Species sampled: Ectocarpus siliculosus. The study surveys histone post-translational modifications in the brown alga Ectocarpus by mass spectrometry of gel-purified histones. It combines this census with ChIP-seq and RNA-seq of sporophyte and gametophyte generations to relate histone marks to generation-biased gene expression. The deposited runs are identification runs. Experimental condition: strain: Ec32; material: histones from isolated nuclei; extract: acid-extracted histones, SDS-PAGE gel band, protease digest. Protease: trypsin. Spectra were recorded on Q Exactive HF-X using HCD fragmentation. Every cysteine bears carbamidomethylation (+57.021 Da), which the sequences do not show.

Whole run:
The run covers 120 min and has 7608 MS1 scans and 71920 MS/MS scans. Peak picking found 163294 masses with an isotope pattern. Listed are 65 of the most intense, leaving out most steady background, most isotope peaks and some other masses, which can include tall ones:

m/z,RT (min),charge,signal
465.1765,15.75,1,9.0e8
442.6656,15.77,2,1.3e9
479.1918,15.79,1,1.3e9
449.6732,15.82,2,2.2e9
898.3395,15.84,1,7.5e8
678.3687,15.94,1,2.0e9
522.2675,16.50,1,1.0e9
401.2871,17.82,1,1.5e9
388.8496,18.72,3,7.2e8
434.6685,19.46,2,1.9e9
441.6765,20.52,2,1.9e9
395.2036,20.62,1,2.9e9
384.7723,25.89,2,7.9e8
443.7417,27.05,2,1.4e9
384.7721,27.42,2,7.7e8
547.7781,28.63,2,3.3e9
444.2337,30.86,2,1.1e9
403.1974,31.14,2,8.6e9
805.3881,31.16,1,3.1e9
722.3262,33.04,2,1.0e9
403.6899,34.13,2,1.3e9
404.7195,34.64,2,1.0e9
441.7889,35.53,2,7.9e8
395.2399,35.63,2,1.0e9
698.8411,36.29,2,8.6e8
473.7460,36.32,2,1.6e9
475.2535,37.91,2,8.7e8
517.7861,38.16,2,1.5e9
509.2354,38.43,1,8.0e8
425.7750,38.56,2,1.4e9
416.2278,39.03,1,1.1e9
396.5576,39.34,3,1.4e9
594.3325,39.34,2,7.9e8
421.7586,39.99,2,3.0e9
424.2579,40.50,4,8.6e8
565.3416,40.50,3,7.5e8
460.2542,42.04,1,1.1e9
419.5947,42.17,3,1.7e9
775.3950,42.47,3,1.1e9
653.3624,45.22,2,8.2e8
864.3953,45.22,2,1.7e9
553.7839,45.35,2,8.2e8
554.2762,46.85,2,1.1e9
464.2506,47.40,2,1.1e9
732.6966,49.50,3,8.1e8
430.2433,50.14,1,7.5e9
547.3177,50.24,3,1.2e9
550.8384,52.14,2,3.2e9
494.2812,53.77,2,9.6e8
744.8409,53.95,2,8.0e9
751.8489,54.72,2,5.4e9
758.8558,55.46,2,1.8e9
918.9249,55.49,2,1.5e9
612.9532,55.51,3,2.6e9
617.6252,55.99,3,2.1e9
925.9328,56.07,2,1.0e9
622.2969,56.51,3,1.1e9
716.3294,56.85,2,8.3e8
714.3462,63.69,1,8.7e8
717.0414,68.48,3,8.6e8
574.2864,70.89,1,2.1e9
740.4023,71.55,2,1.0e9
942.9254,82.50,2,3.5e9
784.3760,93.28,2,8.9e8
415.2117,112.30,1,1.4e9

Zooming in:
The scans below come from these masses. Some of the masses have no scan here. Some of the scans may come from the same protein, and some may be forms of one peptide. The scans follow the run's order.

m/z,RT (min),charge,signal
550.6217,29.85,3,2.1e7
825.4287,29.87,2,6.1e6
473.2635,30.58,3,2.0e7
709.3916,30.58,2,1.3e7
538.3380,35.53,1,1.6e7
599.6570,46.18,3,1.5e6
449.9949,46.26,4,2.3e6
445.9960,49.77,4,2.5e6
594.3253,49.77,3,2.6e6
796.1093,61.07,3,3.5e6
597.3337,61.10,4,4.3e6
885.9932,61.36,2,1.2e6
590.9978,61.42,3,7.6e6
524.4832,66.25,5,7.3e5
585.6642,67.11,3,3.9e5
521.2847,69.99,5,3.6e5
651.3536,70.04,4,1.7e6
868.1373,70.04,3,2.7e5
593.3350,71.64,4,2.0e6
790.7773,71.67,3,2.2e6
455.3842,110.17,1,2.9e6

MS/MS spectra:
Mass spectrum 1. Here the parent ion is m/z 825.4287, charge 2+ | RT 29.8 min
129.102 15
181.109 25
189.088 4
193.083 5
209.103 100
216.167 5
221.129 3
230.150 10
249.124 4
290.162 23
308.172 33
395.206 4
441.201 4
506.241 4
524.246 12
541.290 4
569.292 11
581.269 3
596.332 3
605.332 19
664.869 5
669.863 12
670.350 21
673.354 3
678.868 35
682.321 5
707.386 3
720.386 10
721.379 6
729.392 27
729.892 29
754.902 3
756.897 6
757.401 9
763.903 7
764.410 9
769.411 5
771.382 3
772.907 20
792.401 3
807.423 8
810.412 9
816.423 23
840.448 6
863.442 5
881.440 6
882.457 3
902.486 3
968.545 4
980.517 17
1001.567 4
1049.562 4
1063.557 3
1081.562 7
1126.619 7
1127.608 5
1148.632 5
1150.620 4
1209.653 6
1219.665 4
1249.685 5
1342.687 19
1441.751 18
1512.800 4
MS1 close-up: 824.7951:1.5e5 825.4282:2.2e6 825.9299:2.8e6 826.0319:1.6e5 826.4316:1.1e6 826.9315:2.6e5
Fragment annotation:
193.083  y2+
441.201  y4+
569.292  y5+
670.350  y6+
769.411  y7+
840.448  y8+
968.545  y9+
1126.619  y11+
1342.687  y13+
1441.751  y14+
721.379  y14++
1512.800  y15+
756.897  y15++
209.103  b2+
308.172  b3+
395.206  b4+
524.246  b5+
581.269  b6+
682.321  b7+
810.412  b8+
881.440  b9+
980.517  b10+
1081.562  b11+
541.290  b11++
1209.653  b12+
605.332  b12++
678.868  b13++
729.392  b14++
772.907  b15++
290.162  b3-H2O+
506.241  b5-H2O+
792.401  b8-H2O+
863.442  b9-H2O+
1063.557  b11-H2O+
596.332  b12-H2O++
669.863  b13-H2O++
720.386  b14-H2O++
763.903  b15-H2O++
181.109  a2+
816.423  precursor-H2O++
189.088  int TS
221.129  int FT-CO
230.150  int TK
249.124  int FT
729.892  b14++ iso1
757.401  y15++ iso1
764.410  b15-H2O++ iso1
Best candidate: HAVSEGTKAVTKFTSS, 99%
From: Histone H2B (Esi_0037_0094, D7FWI8)

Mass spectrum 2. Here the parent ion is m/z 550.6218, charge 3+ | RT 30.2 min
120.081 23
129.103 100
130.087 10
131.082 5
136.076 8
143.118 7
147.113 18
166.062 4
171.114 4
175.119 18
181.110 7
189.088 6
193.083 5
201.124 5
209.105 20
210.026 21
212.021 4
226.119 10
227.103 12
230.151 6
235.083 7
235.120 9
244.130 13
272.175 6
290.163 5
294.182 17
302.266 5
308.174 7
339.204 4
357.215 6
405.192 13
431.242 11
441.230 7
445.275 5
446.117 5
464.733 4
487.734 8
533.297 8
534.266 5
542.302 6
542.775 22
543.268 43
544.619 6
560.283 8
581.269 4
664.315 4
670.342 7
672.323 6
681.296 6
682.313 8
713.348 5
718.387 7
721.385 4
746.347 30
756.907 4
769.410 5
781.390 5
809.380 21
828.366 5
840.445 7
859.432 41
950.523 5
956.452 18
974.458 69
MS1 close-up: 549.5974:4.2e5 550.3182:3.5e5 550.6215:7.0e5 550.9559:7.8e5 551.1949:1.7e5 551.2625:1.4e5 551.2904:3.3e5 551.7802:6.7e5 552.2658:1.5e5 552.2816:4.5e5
Same neutral mass as scan 1, at another charge and at about the same time. The peaks in common include scan 1's b6+, b7+, y2+, y6+, y7+, y8+, y14++ and y15++.
Fragment annotation:
193.083  y2+
670.342  y6+
769.410  y7+
840.445  y8+
721.385  y14++
756.907  y15++
209.105  b2+
308.174  b3+
581.269  b6+
682.313  b7+
441.230  b9++
950.523  y9-H2O+
290.163  b3-H2O+
664.315  b7-H2O+
181.110  a2+
544.619  precursor-H2O+++
120.081  immonium F
Best candidate: HAVSEGTKAVTKFTSS, 99%
From: Histone H2B (Esi_0037_0094, D7FWI8)

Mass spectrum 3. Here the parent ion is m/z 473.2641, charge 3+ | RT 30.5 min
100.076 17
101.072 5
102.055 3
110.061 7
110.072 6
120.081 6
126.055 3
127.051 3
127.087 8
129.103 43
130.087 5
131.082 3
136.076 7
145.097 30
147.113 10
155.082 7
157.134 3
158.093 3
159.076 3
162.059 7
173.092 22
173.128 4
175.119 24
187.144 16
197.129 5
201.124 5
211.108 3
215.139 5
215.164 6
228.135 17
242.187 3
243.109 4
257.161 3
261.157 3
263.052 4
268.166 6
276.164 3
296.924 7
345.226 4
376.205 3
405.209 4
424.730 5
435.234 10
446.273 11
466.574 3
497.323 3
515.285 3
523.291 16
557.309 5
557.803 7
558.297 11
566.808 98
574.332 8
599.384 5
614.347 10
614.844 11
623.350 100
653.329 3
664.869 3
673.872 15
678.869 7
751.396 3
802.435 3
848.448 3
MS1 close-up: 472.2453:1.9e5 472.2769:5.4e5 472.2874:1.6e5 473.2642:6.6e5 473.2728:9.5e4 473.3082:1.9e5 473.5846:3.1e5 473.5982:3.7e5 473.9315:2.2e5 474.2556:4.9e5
Fragment annotation:
175.119  y1+
345.226  y3+
446.273  y4+
574.332  y5+
802.435  y7+
523.291  y9++
566.808  y10++
623.350  y11++
673.872  y12++
173.092  b2+
158.093  y1-NH3+
257.161  y2-NH3+
557.309  y5-NH3+
557.803  y10-H2O++
558.297  y10-NH3++
614.347  y11-H2O++
664.869  y12-H2O++
155.082  b2-H2O+
268.166  b3-H2O+
145.097  a2+
173.128  int LS-CO
187.144  int TL-CO
197.129  int TL-H2O
201.124  int LS
215.139  int TL
228.135  int VQ
101.072  immonium Q
102.055  immonium E
614.844  y11-H2O++ iso1
Best candidate: ATLSSREVQTAVR, 99%
From: Histone H2B (Esi_0037_0094, D7FWI8)

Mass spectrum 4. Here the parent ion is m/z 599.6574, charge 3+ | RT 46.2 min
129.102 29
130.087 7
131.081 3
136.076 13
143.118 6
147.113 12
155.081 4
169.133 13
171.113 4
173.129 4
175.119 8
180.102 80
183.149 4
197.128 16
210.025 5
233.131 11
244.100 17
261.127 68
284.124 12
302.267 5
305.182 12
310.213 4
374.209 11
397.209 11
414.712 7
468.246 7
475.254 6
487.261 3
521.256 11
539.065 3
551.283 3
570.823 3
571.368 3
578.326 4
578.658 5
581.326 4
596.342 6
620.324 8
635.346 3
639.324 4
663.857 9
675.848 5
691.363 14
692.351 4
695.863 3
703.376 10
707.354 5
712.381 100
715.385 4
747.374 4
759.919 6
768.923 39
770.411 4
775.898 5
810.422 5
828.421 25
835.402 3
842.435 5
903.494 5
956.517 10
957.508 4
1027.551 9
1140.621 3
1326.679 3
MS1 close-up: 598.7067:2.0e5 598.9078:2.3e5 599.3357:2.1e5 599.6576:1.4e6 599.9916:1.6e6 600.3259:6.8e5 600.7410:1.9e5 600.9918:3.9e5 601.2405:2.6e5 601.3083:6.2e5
Fragment annotation:
147.113  y1+
305.182  y3+
521.256  y5+
620.324  y6+
691.363  y7+
828.421  y8+
414.712  y8++
956.517  y9+
1027.551  y10+
570.823  y11++
635.346  y12++
663.857  y13++
712.381  y14++
475.254  y14+++
768.923  y15++
842.435  y16++
261.127  b2+
374.209  b3+
770.411  b7+
129.102  y1-H2O+
130.087  y1-NH3+
703.376  y14-H2O++
759.919  y15-H2O++
197.128  b2-CH4SO+
310.213  b3-CH4SO+
639.324  b6-H2O+
233.131  a2+
578.326  precursor-CH4SO+++
143.118  int AV-CO
155.081  int PG
171.113  int AV
284.124  int PGE
397.209  int LPGE
468.246  int PGELA
596.342  int PGELAK
578.658  precursor-CH4SO+++ iso1
Best candidate: LM(ox)LPGELAKHAVSEGTK, 99%
From: Histone H2B (Esi_0037_0094, D7FWI8)

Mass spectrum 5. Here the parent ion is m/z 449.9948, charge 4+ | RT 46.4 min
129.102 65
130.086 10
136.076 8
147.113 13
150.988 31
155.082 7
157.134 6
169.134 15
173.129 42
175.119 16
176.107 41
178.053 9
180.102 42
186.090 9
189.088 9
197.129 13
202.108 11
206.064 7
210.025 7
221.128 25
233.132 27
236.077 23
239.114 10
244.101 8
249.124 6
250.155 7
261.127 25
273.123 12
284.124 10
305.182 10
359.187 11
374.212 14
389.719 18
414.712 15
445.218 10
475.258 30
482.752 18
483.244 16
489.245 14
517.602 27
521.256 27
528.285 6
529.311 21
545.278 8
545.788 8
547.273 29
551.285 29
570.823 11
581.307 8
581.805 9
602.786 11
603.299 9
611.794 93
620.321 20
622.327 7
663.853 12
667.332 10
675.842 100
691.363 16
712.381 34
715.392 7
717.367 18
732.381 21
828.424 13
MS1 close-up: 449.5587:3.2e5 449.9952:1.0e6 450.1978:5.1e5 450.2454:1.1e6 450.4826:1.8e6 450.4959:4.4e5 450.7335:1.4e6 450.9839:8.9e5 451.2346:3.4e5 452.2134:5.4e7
The same neutral mass as scan 4, in a different charge state and at about the same time. Shared peaks include that scan's y6+, y7+, y8+, y8++, y11++, y13++, y14++ and y14+++.
Fragment annotation:
147.113  y1+
305.182  y3+
521.256  y5+
620.321  y6+
691.363  y7+
828.424  y8+
414.712  y8++
570.823  y11++
663.853  y13++
712.381  y14++
475.258  y14+++
261.127  b2+
374.212  b3+
528.285  b5+
129.102  y1-H2O+
130.086  y1-NH3+
603.299  y6-NH3+
197.129  b2-CH4SO+
233.132  a2+
284.124  int PGE
Best candidate: LM(ox)LPGELAKHAVSEGTK, 99%
From: Histone H2B (Esi_0037_0094, D7FWI8)

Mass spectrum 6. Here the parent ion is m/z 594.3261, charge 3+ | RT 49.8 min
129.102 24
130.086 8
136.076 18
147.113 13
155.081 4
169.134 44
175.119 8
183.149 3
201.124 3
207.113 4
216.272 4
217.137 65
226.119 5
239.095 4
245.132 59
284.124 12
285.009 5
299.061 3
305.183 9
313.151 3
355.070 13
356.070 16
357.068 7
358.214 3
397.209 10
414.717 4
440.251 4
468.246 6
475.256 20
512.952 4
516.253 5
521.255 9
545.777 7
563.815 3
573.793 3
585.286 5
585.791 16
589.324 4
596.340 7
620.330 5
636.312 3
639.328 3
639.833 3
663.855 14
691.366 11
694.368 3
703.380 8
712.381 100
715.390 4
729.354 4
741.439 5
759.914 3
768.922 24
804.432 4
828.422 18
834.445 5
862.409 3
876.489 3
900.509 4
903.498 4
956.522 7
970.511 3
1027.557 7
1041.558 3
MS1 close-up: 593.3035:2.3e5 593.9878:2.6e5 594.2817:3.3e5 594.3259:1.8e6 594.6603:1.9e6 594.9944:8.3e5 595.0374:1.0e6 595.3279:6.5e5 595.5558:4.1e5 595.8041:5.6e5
Relative to scan 5, this peptide measures about 15.99 Da lighter. Recurring here: that scan's y5+, y6+, y7+, y8+, y8++, y13++, y14++ and y14+++. Moved by the same mass: scan 5's b2+ to 245.132, b3+ to 358.214.
Fragment annotation:
147.113  y1+
305.183  y3+
521.255  y5+
620.330  y6+
691.366  y7+
828.422  y8+
414.717  y8++
956.522  y9+
1027.557  y10+
663.855  y13++
712.381  y14++
475.256  y14+++
768.922  y15++
512.952  y15+++
834.445  y16++
245.132  b2+
358.214  b3+
129.102  y1-H2O+
130.086  y1-NH3+
703.380  y14-H2O++
759.914  y15-H2O++
217.137  a2+
155.081  int PG
284.124  int PGE
397.209  int LPGE
468.246  int PGELA
596.340  int PGELAK
Best candidate: LMLPGELAKHAVSEGTK, 99%
From: Histone H2B (Esi_0037_0094, D7FWI8)

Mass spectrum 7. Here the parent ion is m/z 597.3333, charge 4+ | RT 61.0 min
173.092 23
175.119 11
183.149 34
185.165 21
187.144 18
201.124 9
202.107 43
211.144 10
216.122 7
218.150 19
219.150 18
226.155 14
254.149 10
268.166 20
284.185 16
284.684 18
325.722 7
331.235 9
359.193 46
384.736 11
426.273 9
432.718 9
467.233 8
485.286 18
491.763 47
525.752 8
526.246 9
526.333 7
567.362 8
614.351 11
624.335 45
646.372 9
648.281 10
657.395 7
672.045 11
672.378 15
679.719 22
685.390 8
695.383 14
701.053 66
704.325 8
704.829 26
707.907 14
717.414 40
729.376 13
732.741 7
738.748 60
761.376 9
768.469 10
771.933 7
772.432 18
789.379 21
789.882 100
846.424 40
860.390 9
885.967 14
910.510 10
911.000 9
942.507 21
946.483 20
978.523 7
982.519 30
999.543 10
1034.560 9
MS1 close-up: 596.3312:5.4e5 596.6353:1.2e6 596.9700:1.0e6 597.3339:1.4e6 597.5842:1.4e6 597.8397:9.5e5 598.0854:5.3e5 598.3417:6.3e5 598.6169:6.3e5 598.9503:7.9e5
Fragment annotation:
218.150  y2+
331.235  y3+
614.351  y6+
707.907  y13++
771.933  y14++
672.045  y18+++
701.053  y19+++
738.748  y20+++
772.432  y21+++
173.092  b2+
201.124  y2-NH3+
268.166  b3-H2O+
672.378  y18+++ iso1
Best candidate: ATLSSREVQTAVRLM(ox)LPGELAK, 90%
From: Histone H2B (Esi_0037_0094, D7FWI8)

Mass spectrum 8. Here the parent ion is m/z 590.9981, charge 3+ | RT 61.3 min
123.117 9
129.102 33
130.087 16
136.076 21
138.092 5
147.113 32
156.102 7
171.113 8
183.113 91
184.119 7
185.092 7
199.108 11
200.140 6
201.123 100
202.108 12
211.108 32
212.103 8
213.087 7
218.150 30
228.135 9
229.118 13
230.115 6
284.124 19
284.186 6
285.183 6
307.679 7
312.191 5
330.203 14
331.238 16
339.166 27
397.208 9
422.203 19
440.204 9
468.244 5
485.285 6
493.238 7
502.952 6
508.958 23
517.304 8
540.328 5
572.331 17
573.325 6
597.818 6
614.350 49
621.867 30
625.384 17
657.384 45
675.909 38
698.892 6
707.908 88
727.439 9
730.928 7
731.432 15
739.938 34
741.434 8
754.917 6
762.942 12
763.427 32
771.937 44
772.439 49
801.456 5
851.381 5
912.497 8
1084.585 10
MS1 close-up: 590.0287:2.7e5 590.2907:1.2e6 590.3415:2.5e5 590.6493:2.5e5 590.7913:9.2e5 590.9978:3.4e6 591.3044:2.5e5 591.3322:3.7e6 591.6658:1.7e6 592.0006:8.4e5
Relative to scan 7, the neutral mass is about 615.33 Da lighter. Recurring here: that scan's y2+, y3+, y6+, y13++ and y14++.
Fragment annotation:
147.113  y1+
218.150  y2+
331.238  y3+
614.350  y6+
307.679  y6++
727.439  y7+
572.331  y10++
621.867  y11++
657.384  y12++
707.908  y13++
771.937  y14++
229.118  b2+
129.102  y1-H2O+
130.087  y1-NH3+
200.140  y2-H2O+
625.384  y12-CH4SO++
675.909  y13-CH4SO++
739.938  y14-CH4SO++
763.427  y14-NH3++
211.108  b2-H2O+
339.166  b3-H2O+
201.123  a2+
171.113  int AV
212.103  int QT-H2O
228.135  int VQ
230.115  int QT
284.124  int PGE
397.208  int LPGE
468.244  int PGELA
772.439  y14++ iso1
Best candidate: EVQTAVRLM(ox)LPGELAK, 99%
From: Histone H2B (Esi_0037_0094, D7FWI8)

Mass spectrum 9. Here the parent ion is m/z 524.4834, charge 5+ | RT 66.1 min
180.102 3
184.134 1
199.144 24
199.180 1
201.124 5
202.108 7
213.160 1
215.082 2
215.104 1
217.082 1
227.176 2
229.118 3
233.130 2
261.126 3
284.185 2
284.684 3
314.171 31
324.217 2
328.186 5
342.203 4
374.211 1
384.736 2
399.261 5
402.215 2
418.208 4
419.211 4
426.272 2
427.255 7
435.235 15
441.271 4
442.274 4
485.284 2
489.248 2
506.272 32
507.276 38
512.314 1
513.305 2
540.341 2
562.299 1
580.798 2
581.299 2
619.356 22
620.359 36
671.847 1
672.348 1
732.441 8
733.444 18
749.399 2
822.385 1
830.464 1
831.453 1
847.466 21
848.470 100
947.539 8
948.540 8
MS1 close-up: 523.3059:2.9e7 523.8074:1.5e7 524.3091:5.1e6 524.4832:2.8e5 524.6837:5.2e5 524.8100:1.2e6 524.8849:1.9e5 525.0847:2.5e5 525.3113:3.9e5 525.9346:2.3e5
Fragment annotation:
671.847  y13++
261.126  b2+
374.211  b3+
485.284  b9++
233.130  a2+
672.348  y13++ iso1
Best candidate: LM(ox)LPGELAKHAVSEGTKAVTKFTSS, 60%
From: Histone H2B (Esi_0037_0094, D7FWI8), if the peptide is right
Probable co-eluting peptide: VVDLLAPYR/2 at m/z 523.31, with b2+ 199.144, b3+ 314.171, b4+ 427.255, y3+ 435.235, y4+ 506.272, b5+ 540.341, y5+ 619.356, y6+ 732.441, y7+ 847.466

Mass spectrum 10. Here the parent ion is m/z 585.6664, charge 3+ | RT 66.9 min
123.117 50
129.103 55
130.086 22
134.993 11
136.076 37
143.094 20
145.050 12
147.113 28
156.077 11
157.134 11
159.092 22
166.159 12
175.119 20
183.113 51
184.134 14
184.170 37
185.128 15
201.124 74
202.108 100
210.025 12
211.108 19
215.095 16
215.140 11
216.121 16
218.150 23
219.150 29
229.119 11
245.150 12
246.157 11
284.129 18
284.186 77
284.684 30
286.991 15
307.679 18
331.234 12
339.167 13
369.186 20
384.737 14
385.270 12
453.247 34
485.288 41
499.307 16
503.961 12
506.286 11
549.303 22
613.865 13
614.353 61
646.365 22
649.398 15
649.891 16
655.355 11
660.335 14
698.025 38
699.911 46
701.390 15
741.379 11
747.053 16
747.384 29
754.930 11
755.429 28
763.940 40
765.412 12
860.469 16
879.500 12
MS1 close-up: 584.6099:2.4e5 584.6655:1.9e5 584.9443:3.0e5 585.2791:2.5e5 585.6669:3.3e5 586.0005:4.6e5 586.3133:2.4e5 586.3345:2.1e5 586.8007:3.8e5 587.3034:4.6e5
Compared with scan 8, the neutral mass is about 16.00 Da lighter. The peaks in common include that scan's b2+, y1+, y2+, y3+, y6+ and y6++. Moved by the same mass, divided by the ion's charge: scan 8's y11++ to 613.865, y13++ to 699.911, y14++ to 763.940.
Fragment annotation:
147.113  y1+
218.150  y2+
331.234  y3+
614.353  y6+
307.679  y6++
613.865  y11++
699.911  y13++
763.940  y14++
229.119  b2+
129.103  y1-H2O+
130.086  y1-NH3+
754.930  y14-H2O++
755.429  y14-NH3++
211.108  b2-H2O+
339.167  b3-H2O+
879.500  b8-H2O+
201.124  a2+
Best candidate: EVQTAVRLMLPGELAK, 99%
From: Histone H2B (Esi_0037_0094, D7FWI8)

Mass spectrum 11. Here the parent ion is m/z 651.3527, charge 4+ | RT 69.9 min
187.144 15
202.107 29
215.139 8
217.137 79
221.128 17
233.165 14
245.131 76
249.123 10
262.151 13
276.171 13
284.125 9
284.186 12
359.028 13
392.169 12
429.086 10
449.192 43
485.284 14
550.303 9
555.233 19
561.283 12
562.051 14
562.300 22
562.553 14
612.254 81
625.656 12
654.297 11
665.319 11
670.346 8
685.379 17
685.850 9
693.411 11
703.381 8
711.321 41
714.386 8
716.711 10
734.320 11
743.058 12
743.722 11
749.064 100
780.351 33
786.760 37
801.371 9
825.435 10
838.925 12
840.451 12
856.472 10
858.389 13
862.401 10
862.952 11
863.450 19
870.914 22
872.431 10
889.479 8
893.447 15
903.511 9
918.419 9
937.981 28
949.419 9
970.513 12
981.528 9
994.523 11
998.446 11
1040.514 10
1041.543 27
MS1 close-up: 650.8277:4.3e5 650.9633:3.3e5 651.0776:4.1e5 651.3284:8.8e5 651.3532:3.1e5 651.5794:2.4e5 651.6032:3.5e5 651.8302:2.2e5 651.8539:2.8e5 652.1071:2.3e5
Relative to scan 6, this peptide measures about 821.43 Da heavier. Recurring here: that scan's b2+. Moved by the same mass, divided by the ion's charge: scan 6's y8++ to 825.435 (y16++ here), y14+++ to 749.064 (y22+++ here), y15+++ to 786.760 (y23+++ here).
Fragment annotation:
670.346  y6+
840.451  y8+
825.435  y16++
889.479  y17++
981.528  y19++
716.711  y21+++
749.064  y22+++
562.051  y22++++
786.760  y23+++
245.131  b2+
217.137  a2+
284.125  int PGE
562.300  y22++++ iso1
562.553  y22++++ iso2
Best candidate: LMLPGELAKHAVSEGTKAVTKFTSS, 90%
From: Histone H2B (Esi_0037_0094, D7FWI8)

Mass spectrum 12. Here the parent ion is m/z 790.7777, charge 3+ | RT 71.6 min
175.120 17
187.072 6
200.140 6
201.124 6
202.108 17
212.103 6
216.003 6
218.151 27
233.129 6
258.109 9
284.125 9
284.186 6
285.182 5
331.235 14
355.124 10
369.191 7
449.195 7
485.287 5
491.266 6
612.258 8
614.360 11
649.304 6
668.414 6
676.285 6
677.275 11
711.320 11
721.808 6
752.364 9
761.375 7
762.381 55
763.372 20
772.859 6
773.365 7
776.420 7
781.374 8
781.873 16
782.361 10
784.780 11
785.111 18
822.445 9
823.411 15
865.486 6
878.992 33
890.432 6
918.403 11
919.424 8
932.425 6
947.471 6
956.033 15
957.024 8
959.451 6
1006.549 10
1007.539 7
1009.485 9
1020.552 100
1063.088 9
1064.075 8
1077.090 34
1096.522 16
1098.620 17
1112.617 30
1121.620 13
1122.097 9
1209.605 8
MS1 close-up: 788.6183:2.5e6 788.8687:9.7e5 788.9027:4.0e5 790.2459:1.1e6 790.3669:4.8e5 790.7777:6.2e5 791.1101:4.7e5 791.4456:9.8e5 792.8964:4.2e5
Compared with scan 7, this peptide measures about 15.99 Da lighter. Recurring here: that scan's y2+, y3+ and y6+.
Fragment annotation:
218.151  y2+
331.235  y3+
614.360  y6+
822.445  b15++
878.992  b16++
956.033  b18++
1020.552  b19++
1077.090  b20++
1112.617  b21++
200.140  y2-H2O+
201.124  y2-NH3+
784.780  precursor-H2O+++
785.111  precursor-NH3+++
284.125  int PGE
Best candidate: ATLSSREVQTAVRLMLPGELAK, 90%
From: Histone H2B (Esi_0037_0094, D7FWI8)

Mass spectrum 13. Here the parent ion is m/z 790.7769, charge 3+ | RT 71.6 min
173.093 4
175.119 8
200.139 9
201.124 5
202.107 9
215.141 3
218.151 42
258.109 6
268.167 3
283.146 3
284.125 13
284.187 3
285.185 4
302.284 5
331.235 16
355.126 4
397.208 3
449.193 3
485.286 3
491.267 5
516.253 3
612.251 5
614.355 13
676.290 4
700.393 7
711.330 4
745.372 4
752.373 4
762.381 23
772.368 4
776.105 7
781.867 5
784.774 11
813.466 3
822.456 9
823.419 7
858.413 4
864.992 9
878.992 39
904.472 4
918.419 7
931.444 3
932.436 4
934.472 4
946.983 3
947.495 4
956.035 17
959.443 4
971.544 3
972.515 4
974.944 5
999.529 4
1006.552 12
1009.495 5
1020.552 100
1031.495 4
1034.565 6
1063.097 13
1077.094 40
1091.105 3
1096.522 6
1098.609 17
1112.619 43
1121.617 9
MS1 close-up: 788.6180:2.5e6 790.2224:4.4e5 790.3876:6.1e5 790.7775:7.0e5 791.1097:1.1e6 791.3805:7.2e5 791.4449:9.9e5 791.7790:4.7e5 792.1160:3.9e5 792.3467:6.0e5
Same precursor as scan 12 and at about the same time. Shared peaks include that scan's b16++, b18++, b19++, b20++, b21++, y2+, y3+ and y6+.
Fragment annotation:
218.151  y2+
331.235  y3+
614.355  y6+
813.466  y15++
173.093  b2+
972.515  b9+
700.393  b13++
822.456  b15++
878.992  b16++
956.035  b18++
1020.552  b19++
1077.094  b20++
1112.619  b21++
200.139  y2-H2O+
201.124  y2-NH3+
1034.565  y19-NH3++
1091.105  y20-NH3++
268.167  b3-H2O+
784.774  precursor-H2O+++
215.141  int TL
284.125  int PGE
397.208  int LPGE
Best candidate: ATLSSREVQTAVRLMLPGELAK, 90%
From: Histone H2B (Esi_0037_0094, D7FWI8)

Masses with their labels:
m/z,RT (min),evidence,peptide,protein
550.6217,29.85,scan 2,HAVSEGTKAVTKFTSS,Histone H2B (D7FWI8)
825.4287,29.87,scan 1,HAVSEGTKAVTKFTSS,Histone H2B (D7FWI8)
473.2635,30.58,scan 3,ATLSSREVQTAVR,Histone H2B (D7FWI8)
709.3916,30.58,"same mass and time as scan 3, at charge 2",ATLSSREVQTAVR,Histone H2B (D7FWI8)
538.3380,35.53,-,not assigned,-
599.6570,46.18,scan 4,LM(ox)LPGELAKHAVSEGTK,Histone H2B (D7FWI8)
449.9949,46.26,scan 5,LM(ox)LPGELAKHAVSEGTK,Histone H2B (D7FWI8)
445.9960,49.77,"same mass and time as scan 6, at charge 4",LMLPGELAKHAVSEGTK,Histone H2B (D7FWI8)
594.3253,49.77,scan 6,LMLPGELAKHAVSEGTK,Histone H2B (D7FWI8)
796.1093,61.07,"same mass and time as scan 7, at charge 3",ATLSSREVQTAVRLM(ox)LPGELAK,Histone H2B (D7FWI8)
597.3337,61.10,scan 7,ATLSSREVQTAVRLM(ox)LPGELAK,Histone H2B (D7FWI8)
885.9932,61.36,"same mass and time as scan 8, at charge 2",EVQTAVRLM(ox)LPGELAK,Histone H2B (D7FWI8)
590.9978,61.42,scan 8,EVQTAVRLM(ox)LPGELAK,Histone H2B (D7FWI8)
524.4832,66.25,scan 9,LM(ox)LPGELAKHAVSEGTKAVTKFTSS (uncertain),"Histone H2B (D7FWI8), if the peptide is right"
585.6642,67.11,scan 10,EVQTAVRLMLPGELAK,Histone H2B (D7FWI8)
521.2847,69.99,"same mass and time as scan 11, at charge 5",LMLPGELAKHAVSEGTKAVTKFTSS,Histone H2B (D7FWI8)
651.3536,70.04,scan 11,LMLPGELAKHAVSEGTKAVTKFTSS,Histone H2B (D7FWI8)
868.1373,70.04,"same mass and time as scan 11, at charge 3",LMLPGELAKHAVSEGTKAVTKFTSS,Histone H2B (D7FWI8)
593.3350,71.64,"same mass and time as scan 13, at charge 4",ATLSSREVQTAVRLMLPGELAK,Histone H2B (D7FWI8)
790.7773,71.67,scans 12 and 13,ATLSSREVQTAVRLMLPGELAK,Histone H2B (D7FWI8)
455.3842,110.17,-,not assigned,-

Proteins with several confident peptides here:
- Scans 1, 2, 3, 4, 5, 6, 7, 8, 10, 11, 12 and 13: 6 peptides of Histone H2B (Esi_0037_0094, D7FWI8). These scans cover residues 79-116 of its 116 residues. Scan 9 may belong here too.